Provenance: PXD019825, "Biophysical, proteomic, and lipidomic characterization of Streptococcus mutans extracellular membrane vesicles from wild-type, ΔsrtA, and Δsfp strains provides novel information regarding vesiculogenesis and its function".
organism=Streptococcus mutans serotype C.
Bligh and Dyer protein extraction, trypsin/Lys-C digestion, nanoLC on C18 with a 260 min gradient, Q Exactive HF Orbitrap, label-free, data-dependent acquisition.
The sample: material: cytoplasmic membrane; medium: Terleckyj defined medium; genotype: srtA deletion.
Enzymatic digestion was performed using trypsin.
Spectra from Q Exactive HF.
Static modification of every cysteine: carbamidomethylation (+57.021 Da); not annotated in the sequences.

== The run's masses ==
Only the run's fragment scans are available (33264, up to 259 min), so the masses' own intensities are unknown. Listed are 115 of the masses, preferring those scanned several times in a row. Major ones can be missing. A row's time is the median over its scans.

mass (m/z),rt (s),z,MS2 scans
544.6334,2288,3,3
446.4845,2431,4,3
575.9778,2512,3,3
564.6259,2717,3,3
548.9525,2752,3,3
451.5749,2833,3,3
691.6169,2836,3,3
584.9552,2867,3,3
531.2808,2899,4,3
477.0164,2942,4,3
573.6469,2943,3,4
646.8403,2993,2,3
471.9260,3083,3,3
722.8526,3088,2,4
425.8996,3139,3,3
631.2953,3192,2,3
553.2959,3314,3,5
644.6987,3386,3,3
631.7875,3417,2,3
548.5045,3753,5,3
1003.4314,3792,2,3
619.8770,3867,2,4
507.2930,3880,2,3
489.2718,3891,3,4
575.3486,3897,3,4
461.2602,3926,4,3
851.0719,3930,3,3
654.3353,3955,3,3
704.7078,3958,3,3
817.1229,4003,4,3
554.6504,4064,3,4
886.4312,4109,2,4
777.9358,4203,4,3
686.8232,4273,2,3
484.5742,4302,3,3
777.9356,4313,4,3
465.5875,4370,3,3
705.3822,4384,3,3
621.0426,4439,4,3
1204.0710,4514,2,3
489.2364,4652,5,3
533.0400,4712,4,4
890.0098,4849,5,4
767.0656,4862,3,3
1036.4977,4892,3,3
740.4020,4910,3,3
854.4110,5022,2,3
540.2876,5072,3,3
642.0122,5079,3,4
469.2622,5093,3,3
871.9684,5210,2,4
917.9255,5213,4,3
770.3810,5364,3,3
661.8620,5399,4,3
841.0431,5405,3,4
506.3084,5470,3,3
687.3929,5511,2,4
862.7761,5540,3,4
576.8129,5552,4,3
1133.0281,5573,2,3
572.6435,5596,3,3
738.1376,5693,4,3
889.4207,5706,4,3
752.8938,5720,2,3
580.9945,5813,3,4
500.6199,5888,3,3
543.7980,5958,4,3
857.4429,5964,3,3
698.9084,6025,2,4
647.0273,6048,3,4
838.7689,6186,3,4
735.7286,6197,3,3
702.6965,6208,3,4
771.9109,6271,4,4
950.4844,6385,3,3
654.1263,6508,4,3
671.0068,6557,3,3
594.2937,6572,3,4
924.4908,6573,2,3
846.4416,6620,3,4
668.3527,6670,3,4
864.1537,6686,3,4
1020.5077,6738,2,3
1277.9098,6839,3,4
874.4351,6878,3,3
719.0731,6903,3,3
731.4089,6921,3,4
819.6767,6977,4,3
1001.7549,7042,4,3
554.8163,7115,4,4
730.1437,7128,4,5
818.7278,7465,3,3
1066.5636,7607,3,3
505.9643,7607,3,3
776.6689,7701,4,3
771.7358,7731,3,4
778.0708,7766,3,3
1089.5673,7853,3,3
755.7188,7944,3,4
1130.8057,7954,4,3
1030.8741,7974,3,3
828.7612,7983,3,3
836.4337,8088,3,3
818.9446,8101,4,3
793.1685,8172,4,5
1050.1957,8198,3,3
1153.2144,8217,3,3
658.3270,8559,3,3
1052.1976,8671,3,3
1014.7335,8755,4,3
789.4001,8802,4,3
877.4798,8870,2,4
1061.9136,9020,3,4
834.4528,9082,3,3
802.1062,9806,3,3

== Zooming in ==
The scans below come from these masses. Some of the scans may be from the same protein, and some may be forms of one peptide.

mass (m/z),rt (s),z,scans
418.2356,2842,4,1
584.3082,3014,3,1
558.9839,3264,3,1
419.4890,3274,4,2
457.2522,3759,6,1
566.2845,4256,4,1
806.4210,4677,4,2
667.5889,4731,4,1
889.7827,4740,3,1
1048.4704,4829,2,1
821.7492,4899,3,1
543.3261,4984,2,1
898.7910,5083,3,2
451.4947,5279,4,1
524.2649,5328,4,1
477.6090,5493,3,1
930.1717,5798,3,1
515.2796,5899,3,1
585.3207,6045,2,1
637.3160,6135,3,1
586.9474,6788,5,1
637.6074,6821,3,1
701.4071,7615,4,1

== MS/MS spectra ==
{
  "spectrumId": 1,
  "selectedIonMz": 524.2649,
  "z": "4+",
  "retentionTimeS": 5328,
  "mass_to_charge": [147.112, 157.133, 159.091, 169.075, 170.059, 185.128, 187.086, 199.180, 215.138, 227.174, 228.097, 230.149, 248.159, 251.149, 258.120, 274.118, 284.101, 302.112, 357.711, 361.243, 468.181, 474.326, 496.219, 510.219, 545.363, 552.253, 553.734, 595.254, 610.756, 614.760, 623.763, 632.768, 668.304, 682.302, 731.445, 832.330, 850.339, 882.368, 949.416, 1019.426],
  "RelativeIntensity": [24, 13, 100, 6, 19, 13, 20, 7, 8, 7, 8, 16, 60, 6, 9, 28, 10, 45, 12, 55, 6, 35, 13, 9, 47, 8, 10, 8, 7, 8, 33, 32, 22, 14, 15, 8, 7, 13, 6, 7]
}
Top hit: DWIHTNDHSTGVWAILTK
Estimated probability: 0.99
Other candidates: none in contention
Protein: dTDP-glucose 4,6-dehydratase (rmlB, P95780)
Peaks accounted for:
147.112	y1
248.159	y2
361.243	y3
474.326	y4
545.363	y5
731.445	y6
302.112	b2
552.253	b4
882.368	b7
1019.426	b8
510.219	b8^2
553.734	b9^2
632.768	b11^2
682.302	b12^2
230.149	y2-H2O
357.711	y6-NH3^2
284.101	b2-H2O
595.254	b10-H2O^2
623.763	b11-H2O^2
274.118	a2
157.133	internal AI-CO
185.128	internal AI
199.180	internal IL-CO
215.138	internal LT
227.174	internal IL
251.149	internal IH
468.181	internal HTND
159.091	imm(W)

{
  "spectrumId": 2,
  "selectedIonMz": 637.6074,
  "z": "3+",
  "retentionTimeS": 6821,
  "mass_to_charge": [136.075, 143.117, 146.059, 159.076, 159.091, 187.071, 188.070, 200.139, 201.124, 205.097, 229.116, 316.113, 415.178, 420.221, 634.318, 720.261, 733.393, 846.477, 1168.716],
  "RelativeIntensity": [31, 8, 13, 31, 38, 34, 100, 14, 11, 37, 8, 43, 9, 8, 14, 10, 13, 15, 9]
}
Top hit: DAEVIDEEDDNKWFW
Estimated probability: 0.90
Other candidates: none in contention
Protein: PspC domain-containing protein (IGS65_004295, A0AAX1K4N6)
Peaks accounted for:
205.097	y1
187.071	b2
316.113	b3
415.178	b4
159.076	a2
159.091	imm(W)

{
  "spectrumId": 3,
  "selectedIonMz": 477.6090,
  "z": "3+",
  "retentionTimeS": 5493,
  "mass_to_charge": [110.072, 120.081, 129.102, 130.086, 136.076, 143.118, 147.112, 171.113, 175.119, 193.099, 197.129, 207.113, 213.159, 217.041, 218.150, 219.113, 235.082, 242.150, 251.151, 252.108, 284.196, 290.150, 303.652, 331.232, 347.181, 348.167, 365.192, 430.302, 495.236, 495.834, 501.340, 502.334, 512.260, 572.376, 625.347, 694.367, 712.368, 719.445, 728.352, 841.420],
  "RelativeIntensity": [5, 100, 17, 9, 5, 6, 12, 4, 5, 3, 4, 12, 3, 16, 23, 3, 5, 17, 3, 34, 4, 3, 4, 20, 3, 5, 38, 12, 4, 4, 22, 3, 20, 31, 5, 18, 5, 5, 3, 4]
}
Top hit: NHLFLSFAAVLAK
Estimated probability: 0.99
Other candidates: none in contention
Protein: 7-cyano-7-deazaguanine synthase (queC, Q8DUK7)
Peaks accounted for:
147.112	y1
218.150	y2
331.232	y3
430.302	y4
501.340	y5
572.376	y6
719.445	y7
252.108	b2
365.192	b3
512.260	b4
625.347	b5
129.102	y1-H2O
130.086	y1-NH3
235.082	b2-NH3
347.181	b3-H2O
348.167	b3-NH3
495.236	b4-NH3
694.367	b6-H2O
143.118	internal AV-CO
171.113	internal AV
213.159	internal VL
219.113	internal FA
242.150	internal AAV
251.151	internal HL
284.196	internal AVL
290.150	internal FAA
110.072	imm(H)
120.081	imm(F)

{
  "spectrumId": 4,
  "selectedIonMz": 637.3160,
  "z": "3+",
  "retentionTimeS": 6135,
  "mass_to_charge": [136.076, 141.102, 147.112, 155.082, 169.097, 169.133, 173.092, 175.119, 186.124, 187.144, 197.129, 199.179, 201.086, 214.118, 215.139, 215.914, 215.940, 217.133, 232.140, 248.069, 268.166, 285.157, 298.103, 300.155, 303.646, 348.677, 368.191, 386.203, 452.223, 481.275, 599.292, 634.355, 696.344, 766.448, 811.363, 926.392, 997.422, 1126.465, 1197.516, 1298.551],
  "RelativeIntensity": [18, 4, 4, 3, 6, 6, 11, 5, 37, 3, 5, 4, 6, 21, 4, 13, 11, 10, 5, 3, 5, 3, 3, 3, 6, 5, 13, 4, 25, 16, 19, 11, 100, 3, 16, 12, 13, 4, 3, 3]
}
Top hit: NVATILTAEADDPFGYGR
Estimated probability: 0.99
Other candidates: none in contention
Protein: Bifunctional protein GlmU (glmU, Q8DSX2)
Peaks accounted for:
175.119	y1
232.140	y2
452.223	y4
599.292	y5
300.155	y5^2
696.344	y6
348.677	y6^2
811.363	y7
926.392	y8
997.422	y9
1126.465	y10
1197.516	y11
1298.551	y12
214.118	b2
285.157	b3
386.203	b4
368.191	b4-H2O
481.275	b5-H2O
766.448	b8-H2O
186.124	a2
155.082	internal AT-H2O
173.092	internal AT
187.144	internal TI-CO
197.129	internal TI-H2O
201.086	internal AE
215.139	internal TI
136.076	imm(Y)

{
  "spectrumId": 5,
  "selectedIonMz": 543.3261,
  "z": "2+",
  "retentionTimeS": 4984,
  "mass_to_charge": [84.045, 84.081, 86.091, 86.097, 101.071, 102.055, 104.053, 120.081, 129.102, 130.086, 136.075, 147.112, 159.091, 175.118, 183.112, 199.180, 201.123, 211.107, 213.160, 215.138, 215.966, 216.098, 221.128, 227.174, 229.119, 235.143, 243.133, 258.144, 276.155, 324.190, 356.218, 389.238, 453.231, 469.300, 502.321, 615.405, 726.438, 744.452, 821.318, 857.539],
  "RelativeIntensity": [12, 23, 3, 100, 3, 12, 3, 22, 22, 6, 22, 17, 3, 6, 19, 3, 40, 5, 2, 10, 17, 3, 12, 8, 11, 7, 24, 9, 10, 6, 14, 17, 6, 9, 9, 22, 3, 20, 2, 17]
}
Top hit: EVLELILEK
Estimated probability: 0.99
Other candidates: none in contention
Protein: dTDP-glucose 4,6-dehydratase (rmlB, P95780)
Peaks accounted for:
147.112	y1
276.155	y2
389.238	y3
502.321	y4
615.405	y5
744.452	y6
857.539	y7
229.119	b2
129.102	y1-H2O
130.086	y1-NH3
258.144	y2-H2O
726.438	y6-H2O
211.107	b2-H2O
324.190	b3-H2O
453.231	b4-H2O
102.055	a1
201.123	a2
199.180	internal LI-CO
213.160	internal VL
215.138	internal LE-CO
227.174	internal LI
243.133	internal LE
356.218	internal LEL
469.300	internal LELI
84.045	imm(E-H2O)
84.081	imm(K-NH3)
86.097	imm(L/I)

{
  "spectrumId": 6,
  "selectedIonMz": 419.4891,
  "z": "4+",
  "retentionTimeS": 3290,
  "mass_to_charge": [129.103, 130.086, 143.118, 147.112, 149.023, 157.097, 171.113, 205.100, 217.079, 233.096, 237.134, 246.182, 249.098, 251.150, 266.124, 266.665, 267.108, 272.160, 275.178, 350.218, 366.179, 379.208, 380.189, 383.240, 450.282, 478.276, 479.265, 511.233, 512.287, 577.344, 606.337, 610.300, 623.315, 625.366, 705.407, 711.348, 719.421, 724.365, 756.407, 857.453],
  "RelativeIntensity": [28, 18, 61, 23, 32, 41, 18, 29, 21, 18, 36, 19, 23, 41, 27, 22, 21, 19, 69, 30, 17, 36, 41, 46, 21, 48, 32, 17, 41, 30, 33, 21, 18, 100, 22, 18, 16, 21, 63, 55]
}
Top hit: VLHQVAGLTMLEHVK
Estimated probability: 0.99
Other candidates: none in contention
Protein: Bifunctional protein GlmU (glmU, Q8DSX2)
Peaks accounted for:
147.112	y1
246.182	y2
383.240	y3
512.287	y4
625.366	y5
756.407	y6
857.453	y7
350.218	b3
478.276	b4
577.344	b5
705.407	b7
129.103	y1-H2O
130.086	y1-NH3
450.282	a4
272.160	internal GLT
366.179	internal EHV
379.208	internal LHQ
380.189	internal LEH
511.233	internal MLEH

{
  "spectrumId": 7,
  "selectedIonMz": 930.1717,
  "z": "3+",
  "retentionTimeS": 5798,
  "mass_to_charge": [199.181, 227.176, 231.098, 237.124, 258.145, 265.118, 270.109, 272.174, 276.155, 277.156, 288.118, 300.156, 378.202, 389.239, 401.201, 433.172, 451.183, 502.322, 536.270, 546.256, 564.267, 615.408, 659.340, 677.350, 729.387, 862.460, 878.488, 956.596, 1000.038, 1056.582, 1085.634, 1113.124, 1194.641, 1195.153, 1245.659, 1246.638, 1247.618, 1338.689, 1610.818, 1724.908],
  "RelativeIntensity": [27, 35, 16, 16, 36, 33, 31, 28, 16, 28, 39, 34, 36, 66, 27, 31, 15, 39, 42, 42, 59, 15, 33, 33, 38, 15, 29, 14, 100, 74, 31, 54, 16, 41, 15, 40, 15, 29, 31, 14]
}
Compared with scan 5, the neutral mass is about 1702.86 Da heavier. Recurring here: scan 5's y2, y3, y4 and y5.
Top hit: IGETYLIGADGEKNNKEVLELILEK
Estimated probability: 0.99
Other candidates: none in contention
Protein: dTDP-glucose 4,6-dehydratase (rmlB, P95780)
Peaks accounted for:
276.155	y2
389.239	y3
502.322	y4
615.408	y5
956.596	y8
1085.634	y9
878.488	y15^2
1000.038	y18^2
1056.582	y19^2
1113.124	y20^2
1194.641	y21^2
300.156	b3
401.201	b4
564.267	b5
677.350	b6
258.145	y2-H2O
546.256	b5-H2O
659.340	b6-H2O
536.270	a5
199.181	internal LI-CO
227.176	internal LI
231.098	internal ET
237.124	internal TY-CO
265.118	internal TY
270.109	internal GET-H2O
277.156	internal YL
288.118	internal GET
378.202	internal TYL
451.183	internal GETY

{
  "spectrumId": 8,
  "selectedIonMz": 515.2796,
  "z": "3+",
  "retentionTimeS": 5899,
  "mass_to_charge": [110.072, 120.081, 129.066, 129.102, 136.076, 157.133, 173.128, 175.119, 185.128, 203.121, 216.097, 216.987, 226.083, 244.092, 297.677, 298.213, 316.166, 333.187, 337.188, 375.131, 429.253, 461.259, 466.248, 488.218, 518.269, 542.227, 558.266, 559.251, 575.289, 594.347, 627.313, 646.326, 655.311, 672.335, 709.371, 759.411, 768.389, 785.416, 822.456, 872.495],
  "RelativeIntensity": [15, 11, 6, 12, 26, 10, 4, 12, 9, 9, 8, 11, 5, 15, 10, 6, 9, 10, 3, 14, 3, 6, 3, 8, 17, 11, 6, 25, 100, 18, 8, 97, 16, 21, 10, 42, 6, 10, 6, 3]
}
Top hit: NEMLALILAGGQGTR
Estimated probability: 0.99
Other candidates: none in contention
Protein: Glucose-1-phosphate adenylyltransferase (glgC, Q8DT53)
Peaks accounted for:
175.119	y1
333.187	y3
518.269	y5
575.289	y6
646.326	y7
759.411	y8
872.495	y9
244.092	b2
375.131	b3
488.218	b4
559.251	b5
672.335	b6
785.416	b7
316.166	y3-NH3
558.266	y6-NH3
226.083	b2-H2O
542.227	b5-NH3
655.311	b6-NH3
768.389	b7-NH3
216.097	a2
129.066	internal AG
157.133	internal LA-CO
185.128	internal LA
298.213	internal LAL
429.253	internal MLAL

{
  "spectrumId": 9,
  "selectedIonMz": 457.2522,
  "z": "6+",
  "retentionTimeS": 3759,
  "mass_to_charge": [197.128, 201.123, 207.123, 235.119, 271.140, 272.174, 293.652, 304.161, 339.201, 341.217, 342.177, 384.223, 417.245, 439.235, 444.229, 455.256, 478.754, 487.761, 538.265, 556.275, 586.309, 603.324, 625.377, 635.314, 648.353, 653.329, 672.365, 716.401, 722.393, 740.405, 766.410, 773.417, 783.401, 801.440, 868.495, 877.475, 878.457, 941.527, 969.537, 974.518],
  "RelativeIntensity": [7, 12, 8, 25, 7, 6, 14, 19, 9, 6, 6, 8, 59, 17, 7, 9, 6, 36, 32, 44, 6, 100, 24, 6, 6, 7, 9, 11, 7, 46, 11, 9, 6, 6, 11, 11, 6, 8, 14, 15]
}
Top hit: ALAAAGLEVTSIRDVTPVPHN[+0.9840]GARPPK
Estimated probability: 0.90
Other candidates: none in contention
Protein: Small ribosomal subunit protein uS11 (rpsK, P59378)
Peaks accounted for:
341.217	y3
625.377	y6
740.405	y7
439.235	y8^2
974.518	y9
487.761	y9^2
648.353	y18^3
455.256	b6
271.140	internal AAAG

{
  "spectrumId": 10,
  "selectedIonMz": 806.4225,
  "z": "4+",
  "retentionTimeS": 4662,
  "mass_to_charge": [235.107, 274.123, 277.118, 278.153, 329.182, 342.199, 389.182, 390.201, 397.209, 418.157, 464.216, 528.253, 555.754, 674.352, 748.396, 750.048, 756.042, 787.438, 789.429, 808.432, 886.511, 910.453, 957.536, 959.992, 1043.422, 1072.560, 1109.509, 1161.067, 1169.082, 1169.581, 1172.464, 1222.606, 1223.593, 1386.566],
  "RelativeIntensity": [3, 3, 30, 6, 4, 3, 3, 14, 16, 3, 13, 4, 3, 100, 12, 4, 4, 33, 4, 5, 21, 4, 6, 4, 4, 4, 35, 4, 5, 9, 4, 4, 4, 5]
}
Top hit: LSQVKDHLAQTVEKAEASTNDAVIPLGEMK
Estimated probability: 0.90
Other candidates: none in contention
Protein: YtxH domain-containing protein (IGS65_004275, A0AAX1K5R0)
Peaks accounted for:
278.153	y2
464.216	y4
674.352	y6
787.438	y7
886.511	y8
957.536	y9
1072.560	y10
329.182	b3
808.432	b7
789.429	b14^2
756.042	b21^3
1169.082	b22^2
389.182	y3-H2O
1169.581	y11-NH3
959.992	b18-NH3^2
397.209	internal PLGE
418.157	internal STND

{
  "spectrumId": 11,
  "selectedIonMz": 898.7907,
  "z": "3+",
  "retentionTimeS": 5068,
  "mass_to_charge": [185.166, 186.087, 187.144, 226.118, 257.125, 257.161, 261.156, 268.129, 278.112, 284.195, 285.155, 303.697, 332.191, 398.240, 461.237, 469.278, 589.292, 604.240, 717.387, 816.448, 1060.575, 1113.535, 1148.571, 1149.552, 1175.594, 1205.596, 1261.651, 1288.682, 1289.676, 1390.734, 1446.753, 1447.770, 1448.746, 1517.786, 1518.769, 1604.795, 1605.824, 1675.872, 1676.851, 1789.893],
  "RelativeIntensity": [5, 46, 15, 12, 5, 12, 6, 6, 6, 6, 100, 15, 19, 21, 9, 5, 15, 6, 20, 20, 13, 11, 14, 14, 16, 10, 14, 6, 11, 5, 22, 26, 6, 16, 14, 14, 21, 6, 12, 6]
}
Top hit: none found

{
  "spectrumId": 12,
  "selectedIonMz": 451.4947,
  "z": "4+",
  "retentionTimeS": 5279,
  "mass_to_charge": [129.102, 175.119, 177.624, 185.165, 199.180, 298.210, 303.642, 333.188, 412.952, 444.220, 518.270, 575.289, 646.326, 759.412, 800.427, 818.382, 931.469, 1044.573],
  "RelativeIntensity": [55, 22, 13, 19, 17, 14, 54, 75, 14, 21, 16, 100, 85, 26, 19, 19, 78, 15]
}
Compared with scan 8, this peptide measures about 259.13 Da heavier. The peaks in common include that scan's y1, y3, y5, y6, y7 and y8. Moved by the same mass: that scan's b5 to 818.382 (b7 here), b6 to 931.469 (b8 here).
Top hit: MKNEMLALILAGGQGTR
Estimated probability: 0.99
Other candidates: none in contention
Protein: Glucose-1-phosphate adenylyltransferase (glgC, Q8DT53)
Peaks accounted for:
175.119	y1
333.188	y3
518.270	y5
575.289	y6
646.326	y7
759.412	y8
818.382	b7
931.469	b8
444.220	y4-NH3
298.210	internal LAL

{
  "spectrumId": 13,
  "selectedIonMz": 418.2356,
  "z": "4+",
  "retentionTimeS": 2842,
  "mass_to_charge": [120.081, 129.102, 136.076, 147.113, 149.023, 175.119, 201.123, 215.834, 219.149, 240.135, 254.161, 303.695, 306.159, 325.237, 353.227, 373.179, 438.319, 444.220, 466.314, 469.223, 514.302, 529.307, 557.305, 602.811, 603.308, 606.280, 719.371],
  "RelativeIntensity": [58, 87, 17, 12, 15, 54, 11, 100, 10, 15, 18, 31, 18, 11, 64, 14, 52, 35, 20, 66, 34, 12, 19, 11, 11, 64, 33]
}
Top hit: RPVIKEDILHYMR
Estimated probability: 0.99
Other candidates: none in contention
Protein: tRNA 5-hydroxyuridine methyltransferase (trmR, A0AAX1K693)
Peaks accounted for:
175.119	y1
306.159	y2
469.223	y3
606.280	y4
719.371	y5
602.811	y9^2
254.161	b2
353.227	b3
466.314	b4
325.237	a3
438.319	a4
136.076	imm(Y)
603.308	y9^2+i

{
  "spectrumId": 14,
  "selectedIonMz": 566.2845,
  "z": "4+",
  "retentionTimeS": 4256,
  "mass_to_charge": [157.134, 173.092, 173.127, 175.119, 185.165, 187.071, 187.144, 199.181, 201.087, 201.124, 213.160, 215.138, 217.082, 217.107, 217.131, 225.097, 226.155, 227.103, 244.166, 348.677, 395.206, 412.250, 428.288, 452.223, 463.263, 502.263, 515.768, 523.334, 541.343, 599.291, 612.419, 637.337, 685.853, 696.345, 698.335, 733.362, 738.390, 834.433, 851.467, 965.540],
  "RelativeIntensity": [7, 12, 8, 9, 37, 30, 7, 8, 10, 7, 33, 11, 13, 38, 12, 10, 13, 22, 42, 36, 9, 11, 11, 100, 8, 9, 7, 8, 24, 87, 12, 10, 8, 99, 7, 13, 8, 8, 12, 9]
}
Relative to scan 4, this peptide measures about 352.18 Da heavier. Recurring here: that scan's y1, y4, y5, y6 and y6^2. Moved by the same mass: scan 4's b3 to 637.337 (b6 here), b4 to 738.390 (b7 here).
Top hit: SHKNVATILTAEADDPFGYGR
Estimated probability: 0.90
Other candidates: none in contention
Protein: Bifunctional protein GlmU (glmU, Q8DSX2)
Peaks accounted for:
175.119	y1
395.206	y3
452.223	y4
599.291	y5
696.345	y6
348.677	y6^2
225.097	b2
637.337	b6
738.390	b7
851.467	b8
834.433	b8-NH3
173.092	internal AT
187.071	internal AD
187.144	internal TI-CO
201.087	internal AE
215.138	internal TI

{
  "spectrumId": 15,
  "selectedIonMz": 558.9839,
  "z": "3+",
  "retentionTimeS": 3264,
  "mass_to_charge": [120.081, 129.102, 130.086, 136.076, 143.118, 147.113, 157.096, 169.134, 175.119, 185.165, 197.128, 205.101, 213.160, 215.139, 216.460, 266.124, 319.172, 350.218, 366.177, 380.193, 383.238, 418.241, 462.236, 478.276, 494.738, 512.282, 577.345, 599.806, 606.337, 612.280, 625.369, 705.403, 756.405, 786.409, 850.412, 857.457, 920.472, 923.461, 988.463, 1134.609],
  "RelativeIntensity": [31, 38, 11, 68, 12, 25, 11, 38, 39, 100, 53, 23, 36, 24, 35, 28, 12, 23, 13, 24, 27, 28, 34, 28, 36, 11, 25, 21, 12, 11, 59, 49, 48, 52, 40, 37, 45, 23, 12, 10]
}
The same neutral mass as scan 6, in a different charge state and at about the same time. The peaks in common include that scan's b5, b7, y1, y3, y4, y5, y6 and y7.
Top hit: VLHQVAGLTMLEHVK
Estimated probability: 0.99
Other candidates: none in contention
Protein: Bifunctional protein GlmU (glmU, Q8DSX2)
Peaks accounted for:
147.113	y1
383.238	y3
512.282	y4
625.369	y5
756.405	y6
857.457	y7
213.160	b2
350.218	b3
478.276	b4
577.345	b5
705.403	b7
129.102	y1-H2O
130.086	y1-NH3
185.165	a2
366.177	internal EHV
380.193	internal LEH

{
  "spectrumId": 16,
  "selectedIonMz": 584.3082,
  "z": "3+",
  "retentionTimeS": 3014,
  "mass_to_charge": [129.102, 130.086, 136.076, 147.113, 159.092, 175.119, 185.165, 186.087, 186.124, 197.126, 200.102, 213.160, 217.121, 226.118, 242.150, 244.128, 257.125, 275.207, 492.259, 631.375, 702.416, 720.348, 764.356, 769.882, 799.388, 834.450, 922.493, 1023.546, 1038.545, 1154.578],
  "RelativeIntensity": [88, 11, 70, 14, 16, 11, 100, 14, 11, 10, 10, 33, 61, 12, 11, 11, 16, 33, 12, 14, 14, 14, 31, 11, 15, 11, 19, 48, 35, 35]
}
Top hit: VLGAAGQMTGYAAGIDKK
Estimated probability: 0.90
Other candidates: none in contention
Protein: Methylated-DNA--protein-cysteine methyltransferase (IGS65_000505, A0AAX1K6Z8)
Peaks accounted for:
147.113	y1
275.207	y2
631.375	y6
702.416	y7
922.493	y9
1023.546	y10
1154.578	y11
769.882	y16^2
213.160	b2
129.102	y1-H2O
130.086	y1-NH3
185.165	a2
186.087	internal GQ
200.102	internal GAA
242.150	internal LGA
244.128	internal DK
257.125	internal AGQ
136.076	imm(Y)

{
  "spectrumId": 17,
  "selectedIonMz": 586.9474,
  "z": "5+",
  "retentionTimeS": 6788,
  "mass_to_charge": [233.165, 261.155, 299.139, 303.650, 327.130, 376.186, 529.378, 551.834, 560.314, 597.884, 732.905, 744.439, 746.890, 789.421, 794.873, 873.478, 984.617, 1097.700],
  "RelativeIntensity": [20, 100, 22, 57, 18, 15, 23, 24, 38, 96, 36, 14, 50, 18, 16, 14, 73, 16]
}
Top hit: LFDATLKHPDLTASLLPLGDGLLLIRK
Estimated probability: 0.60
Other candidates: none in contention
Protein: tRNA 5-hydroxyuridine methyltransferase (trmR, A0AAX1K693), if the peptide is right
Peaks accounted for:
529.378	y4
984.617	y9
1097.700	y10
597.884	y11^2
261.155	b2
376.186	b3
746.890	b14-H2O^2
233.165	a2

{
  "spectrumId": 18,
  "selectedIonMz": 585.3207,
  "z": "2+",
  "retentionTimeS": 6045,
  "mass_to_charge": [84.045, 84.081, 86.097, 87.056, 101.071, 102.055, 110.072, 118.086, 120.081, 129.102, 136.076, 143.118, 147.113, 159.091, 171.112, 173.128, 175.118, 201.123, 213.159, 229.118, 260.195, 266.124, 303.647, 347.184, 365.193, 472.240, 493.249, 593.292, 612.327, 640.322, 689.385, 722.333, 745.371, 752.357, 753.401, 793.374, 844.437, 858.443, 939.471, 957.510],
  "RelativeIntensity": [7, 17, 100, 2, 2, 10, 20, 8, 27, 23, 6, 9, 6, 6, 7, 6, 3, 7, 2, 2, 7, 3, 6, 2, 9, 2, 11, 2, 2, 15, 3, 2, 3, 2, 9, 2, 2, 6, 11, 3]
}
Top hit: NLHQFLEGLV
Estimated probability: 0.99
Other candidates: none in contention
Protein: MarR family transcriptional regulator (IGS65_000065, A0AAX1K2A3)
Peaks accounted for:
118.086	y1
365.193	b3
493.249	b4
640.322	b5
753.401	b6
939.471	b8
213.159	y2-H2O
347.184	b3-H2O
87.056	a1
612.327	a5
143.118	internal GL-CO
171.112	internal GL
266.124	internal HQ
84.045	imm(E-H2O)
86.097	imm(L/I)
101.071	imm(Q)
102.055	imm(E)
110.072	imm(H)
120.081	imm(F)

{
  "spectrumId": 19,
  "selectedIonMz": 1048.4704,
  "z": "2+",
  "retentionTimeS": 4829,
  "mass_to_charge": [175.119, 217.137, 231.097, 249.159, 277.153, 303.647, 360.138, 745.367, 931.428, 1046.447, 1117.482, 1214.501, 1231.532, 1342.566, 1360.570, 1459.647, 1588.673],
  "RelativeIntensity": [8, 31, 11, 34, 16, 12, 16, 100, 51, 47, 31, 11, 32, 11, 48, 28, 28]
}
Top hit: not identified

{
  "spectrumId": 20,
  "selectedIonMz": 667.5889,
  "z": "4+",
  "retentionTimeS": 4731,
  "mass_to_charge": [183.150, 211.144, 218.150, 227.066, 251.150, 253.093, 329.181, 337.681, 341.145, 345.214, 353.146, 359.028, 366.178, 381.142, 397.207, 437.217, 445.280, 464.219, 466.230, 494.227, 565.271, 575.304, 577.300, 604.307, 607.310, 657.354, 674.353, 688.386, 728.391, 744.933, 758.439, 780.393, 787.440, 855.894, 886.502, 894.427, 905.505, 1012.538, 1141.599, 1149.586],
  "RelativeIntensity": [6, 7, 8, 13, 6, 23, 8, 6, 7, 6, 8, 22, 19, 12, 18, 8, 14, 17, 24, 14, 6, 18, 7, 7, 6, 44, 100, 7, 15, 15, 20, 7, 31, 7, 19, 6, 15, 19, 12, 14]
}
Compared with scan 10, the neutral mass is about 555.33 Da lighter. The peaks in common include scan 10's y4, y6, y7 and y8. Moved by the same mass: scan 10's b7 to 253.093 (b2 here).
Top hit: DHLAQTVEKAEASTNDAVIPLGEMK
Estimated probability: 0.90
Other candidates: none in contention
Protein: YtxH domain-containing protein (IGS65_004275, A0AAX1K5R0)
Peaks accounted for:
464.219	y4
577.300	y5
674.353	y6
337.681	y6^2
787.440	y7
886.502	y8
253.093	b2
366.178	b3
437.217	b4
565.271	b5
894.427	b8
855.894	b16^2
183.150	internal IP-CO
211.144	internal IP
251.150	internal HL
329.181	internal QTV
397.207	internal PLGE

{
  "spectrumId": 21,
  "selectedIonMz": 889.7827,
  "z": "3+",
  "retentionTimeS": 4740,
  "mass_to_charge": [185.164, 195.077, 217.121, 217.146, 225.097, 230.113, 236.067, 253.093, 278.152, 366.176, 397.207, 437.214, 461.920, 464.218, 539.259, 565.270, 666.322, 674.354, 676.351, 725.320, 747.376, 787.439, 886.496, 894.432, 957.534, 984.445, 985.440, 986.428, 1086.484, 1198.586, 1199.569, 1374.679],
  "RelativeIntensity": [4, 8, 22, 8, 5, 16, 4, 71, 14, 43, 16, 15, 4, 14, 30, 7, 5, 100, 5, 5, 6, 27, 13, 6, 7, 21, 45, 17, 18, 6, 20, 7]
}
Same neutral mass as scan 20, in a different charge state and at about the same time. Recurring here: that scan's b3, b4, b5, b8, y4, y6, y7 and y8.
Top hit: DHLAQTVEKAEASTNDAVIPLGEMK
Estimated probability: 0.99
Other candidates: none in contention
Protein: YtxH domain-containing protein (IGS65_004275, A0AAX1K5R0)
Peaks accounted for:
278.152	y2
464.218	y4
674.354	y6
787.439	y7
886.496	y8
957.534	y9
1374.679	y13
253.093	b2
366.176	b3
437.214	b4
565.270	b5
666.322	b6
894.432	b8
747.376	b7-H2O
225.097	a2
230.113	internal QT
397.207	internal PLGE

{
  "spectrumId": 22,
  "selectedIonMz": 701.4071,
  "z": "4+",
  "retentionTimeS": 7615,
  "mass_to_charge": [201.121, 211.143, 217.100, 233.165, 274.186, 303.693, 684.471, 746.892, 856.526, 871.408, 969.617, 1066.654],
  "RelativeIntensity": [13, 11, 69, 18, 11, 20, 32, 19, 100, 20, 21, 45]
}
Top hit: LFDATLKHPDLTASLLPLGDGLLLIR
Estimated probability: 0.60
Other candidates: none in contention
Protein: tRNA 5-hydroxyuridine methyltransferase (trmR, A0AAX1K693), if the peptide is right
Peaks accounted for:
684.471	y6
856.526	y8
969.617	y9
1066.654	y10
746.892	b14-H2O^2
233.165	a2
201.121	internal SL
211.143	internal LP

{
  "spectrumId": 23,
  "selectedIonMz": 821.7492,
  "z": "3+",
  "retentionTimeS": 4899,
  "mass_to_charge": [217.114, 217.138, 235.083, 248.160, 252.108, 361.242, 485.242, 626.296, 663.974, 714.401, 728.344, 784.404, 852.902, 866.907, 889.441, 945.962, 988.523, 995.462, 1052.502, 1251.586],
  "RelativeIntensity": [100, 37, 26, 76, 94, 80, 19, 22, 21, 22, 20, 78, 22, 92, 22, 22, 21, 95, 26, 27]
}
Relative to scan 1, the neutral mass is about 369.20 Da heavier. The peaks in common include that scan's y2 and y3. Moved by the same mass, divided by the ion's charge: scan 1's b7 to 1251.586 (b10 here), b12^2 to 866.907 (b15^2 here).
Top hit: NVRDWIHTNDHSTGVWAILTK
Estimated probability: 0.90
Other candidates: none in contention
Protein: dTDP-glucose 4,6-dehydratase (rmlB, P95780)
Peaks accounted for:
248.160	y2
361.242	y3
485.242	b4
784.404	b6
1251.586	b10
626.296	b10^2
866.907	b15^2
995.462	b17^2
714.401	y6-NH3

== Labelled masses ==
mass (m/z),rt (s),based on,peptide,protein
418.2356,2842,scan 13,RPVIKEDILHYMR,trmR
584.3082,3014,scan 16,VLGAAGQMTGYAAGIDKK,Methylated-DNA--protein-cysteine methyltransferase (A0AAX1K6Z8)
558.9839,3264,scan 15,VLHQVAGLTMLEHVK,glmU
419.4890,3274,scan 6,VLHQVAGLTMLEHVK,glmU
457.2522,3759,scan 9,ALAAAGLEVTSIRDVTPVPHN[+0.9840]GARPPK,rpsK
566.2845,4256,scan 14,SHKNVATILTAEADDPFGYGR,glmU
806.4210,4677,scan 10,LSQVKDHLAQTVEKAEASTNDAVIPLGEMK,YtxH domain-containing protein (A0AAX1K5R0)
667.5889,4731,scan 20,DHLAQTVEKAEASTNDAVIPLGEMK,YtxH domain-containing protein (A0AAX1K5R0)
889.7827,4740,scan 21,DHLAQTVEKAEASTNDAVIPLGEMK,YtxH domain-containing protein (A0AAX1K5R0)
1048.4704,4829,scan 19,no label,-
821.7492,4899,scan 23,NVRDWIHTNDHSTGVWAILTK,rmlB
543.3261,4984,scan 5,EVLELILEK,rmlB
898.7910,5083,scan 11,no label,-
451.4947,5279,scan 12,MKNEMLALILAGGQGTR,glgC
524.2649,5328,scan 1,DWIHTNDHSTGVWAILTK,rmlB
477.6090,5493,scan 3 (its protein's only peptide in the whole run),NHLFLSFAAVLAK,queC (rests on one peptide)
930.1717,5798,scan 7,IGETYLIGADGEKNNKEVLELILEK,rmlB
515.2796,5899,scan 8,NEMLALILAGGQGTR,glgC
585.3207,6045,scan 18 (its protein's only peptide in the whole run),NLHQFLEGLV,MarR family transcriptional regulator (A0AAX1K2A3) (rests on one peptide)
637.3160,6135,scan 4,NVATILTAEADDPFGYGR,glmU
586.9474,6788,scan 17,LFDATLKHPDLTASLLPLGDGLLLIRK (uncertain),"trmR, if the peptide is right"
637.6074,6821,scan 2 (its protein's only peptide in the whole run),DAEVIDEEDDNKWFW,PspC domain-containing protein (A0AAX1K4N6) (rests on one peptide)
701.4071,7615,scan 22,LFDATLKHPDLTASLLPLGDGLLLIR (uncertain),"trmR, if the peptide is right"

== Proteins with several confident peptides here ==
- Scans 1, 5, 7 and 23: 4 peptides of dTDP-glucose 4,6-dehydratase (rmlB, P95780). These scans cover residues 223-243 and 246-270 of its 348 residues.
- Scans 4, 6, 14 and 15: 3 peptides of Bifunctional protein GlmU (glmU, Q8DSX2). These scans cover residues 23-37 and 120-140 of its 459 residues.
- Scans 8 and 12: 2 peptides of Glucose-1-phosphate adenylyltransferase (glgC, Q8DT53). These scans cover residues 1-17 of its 379 residues.
- Scans 10, 20 and 21: 2 peptides of YtxH domain-containing protein (IGS65_004275, A0AAX1K5R0). These scans cover residues 103-132 of its 151 residues.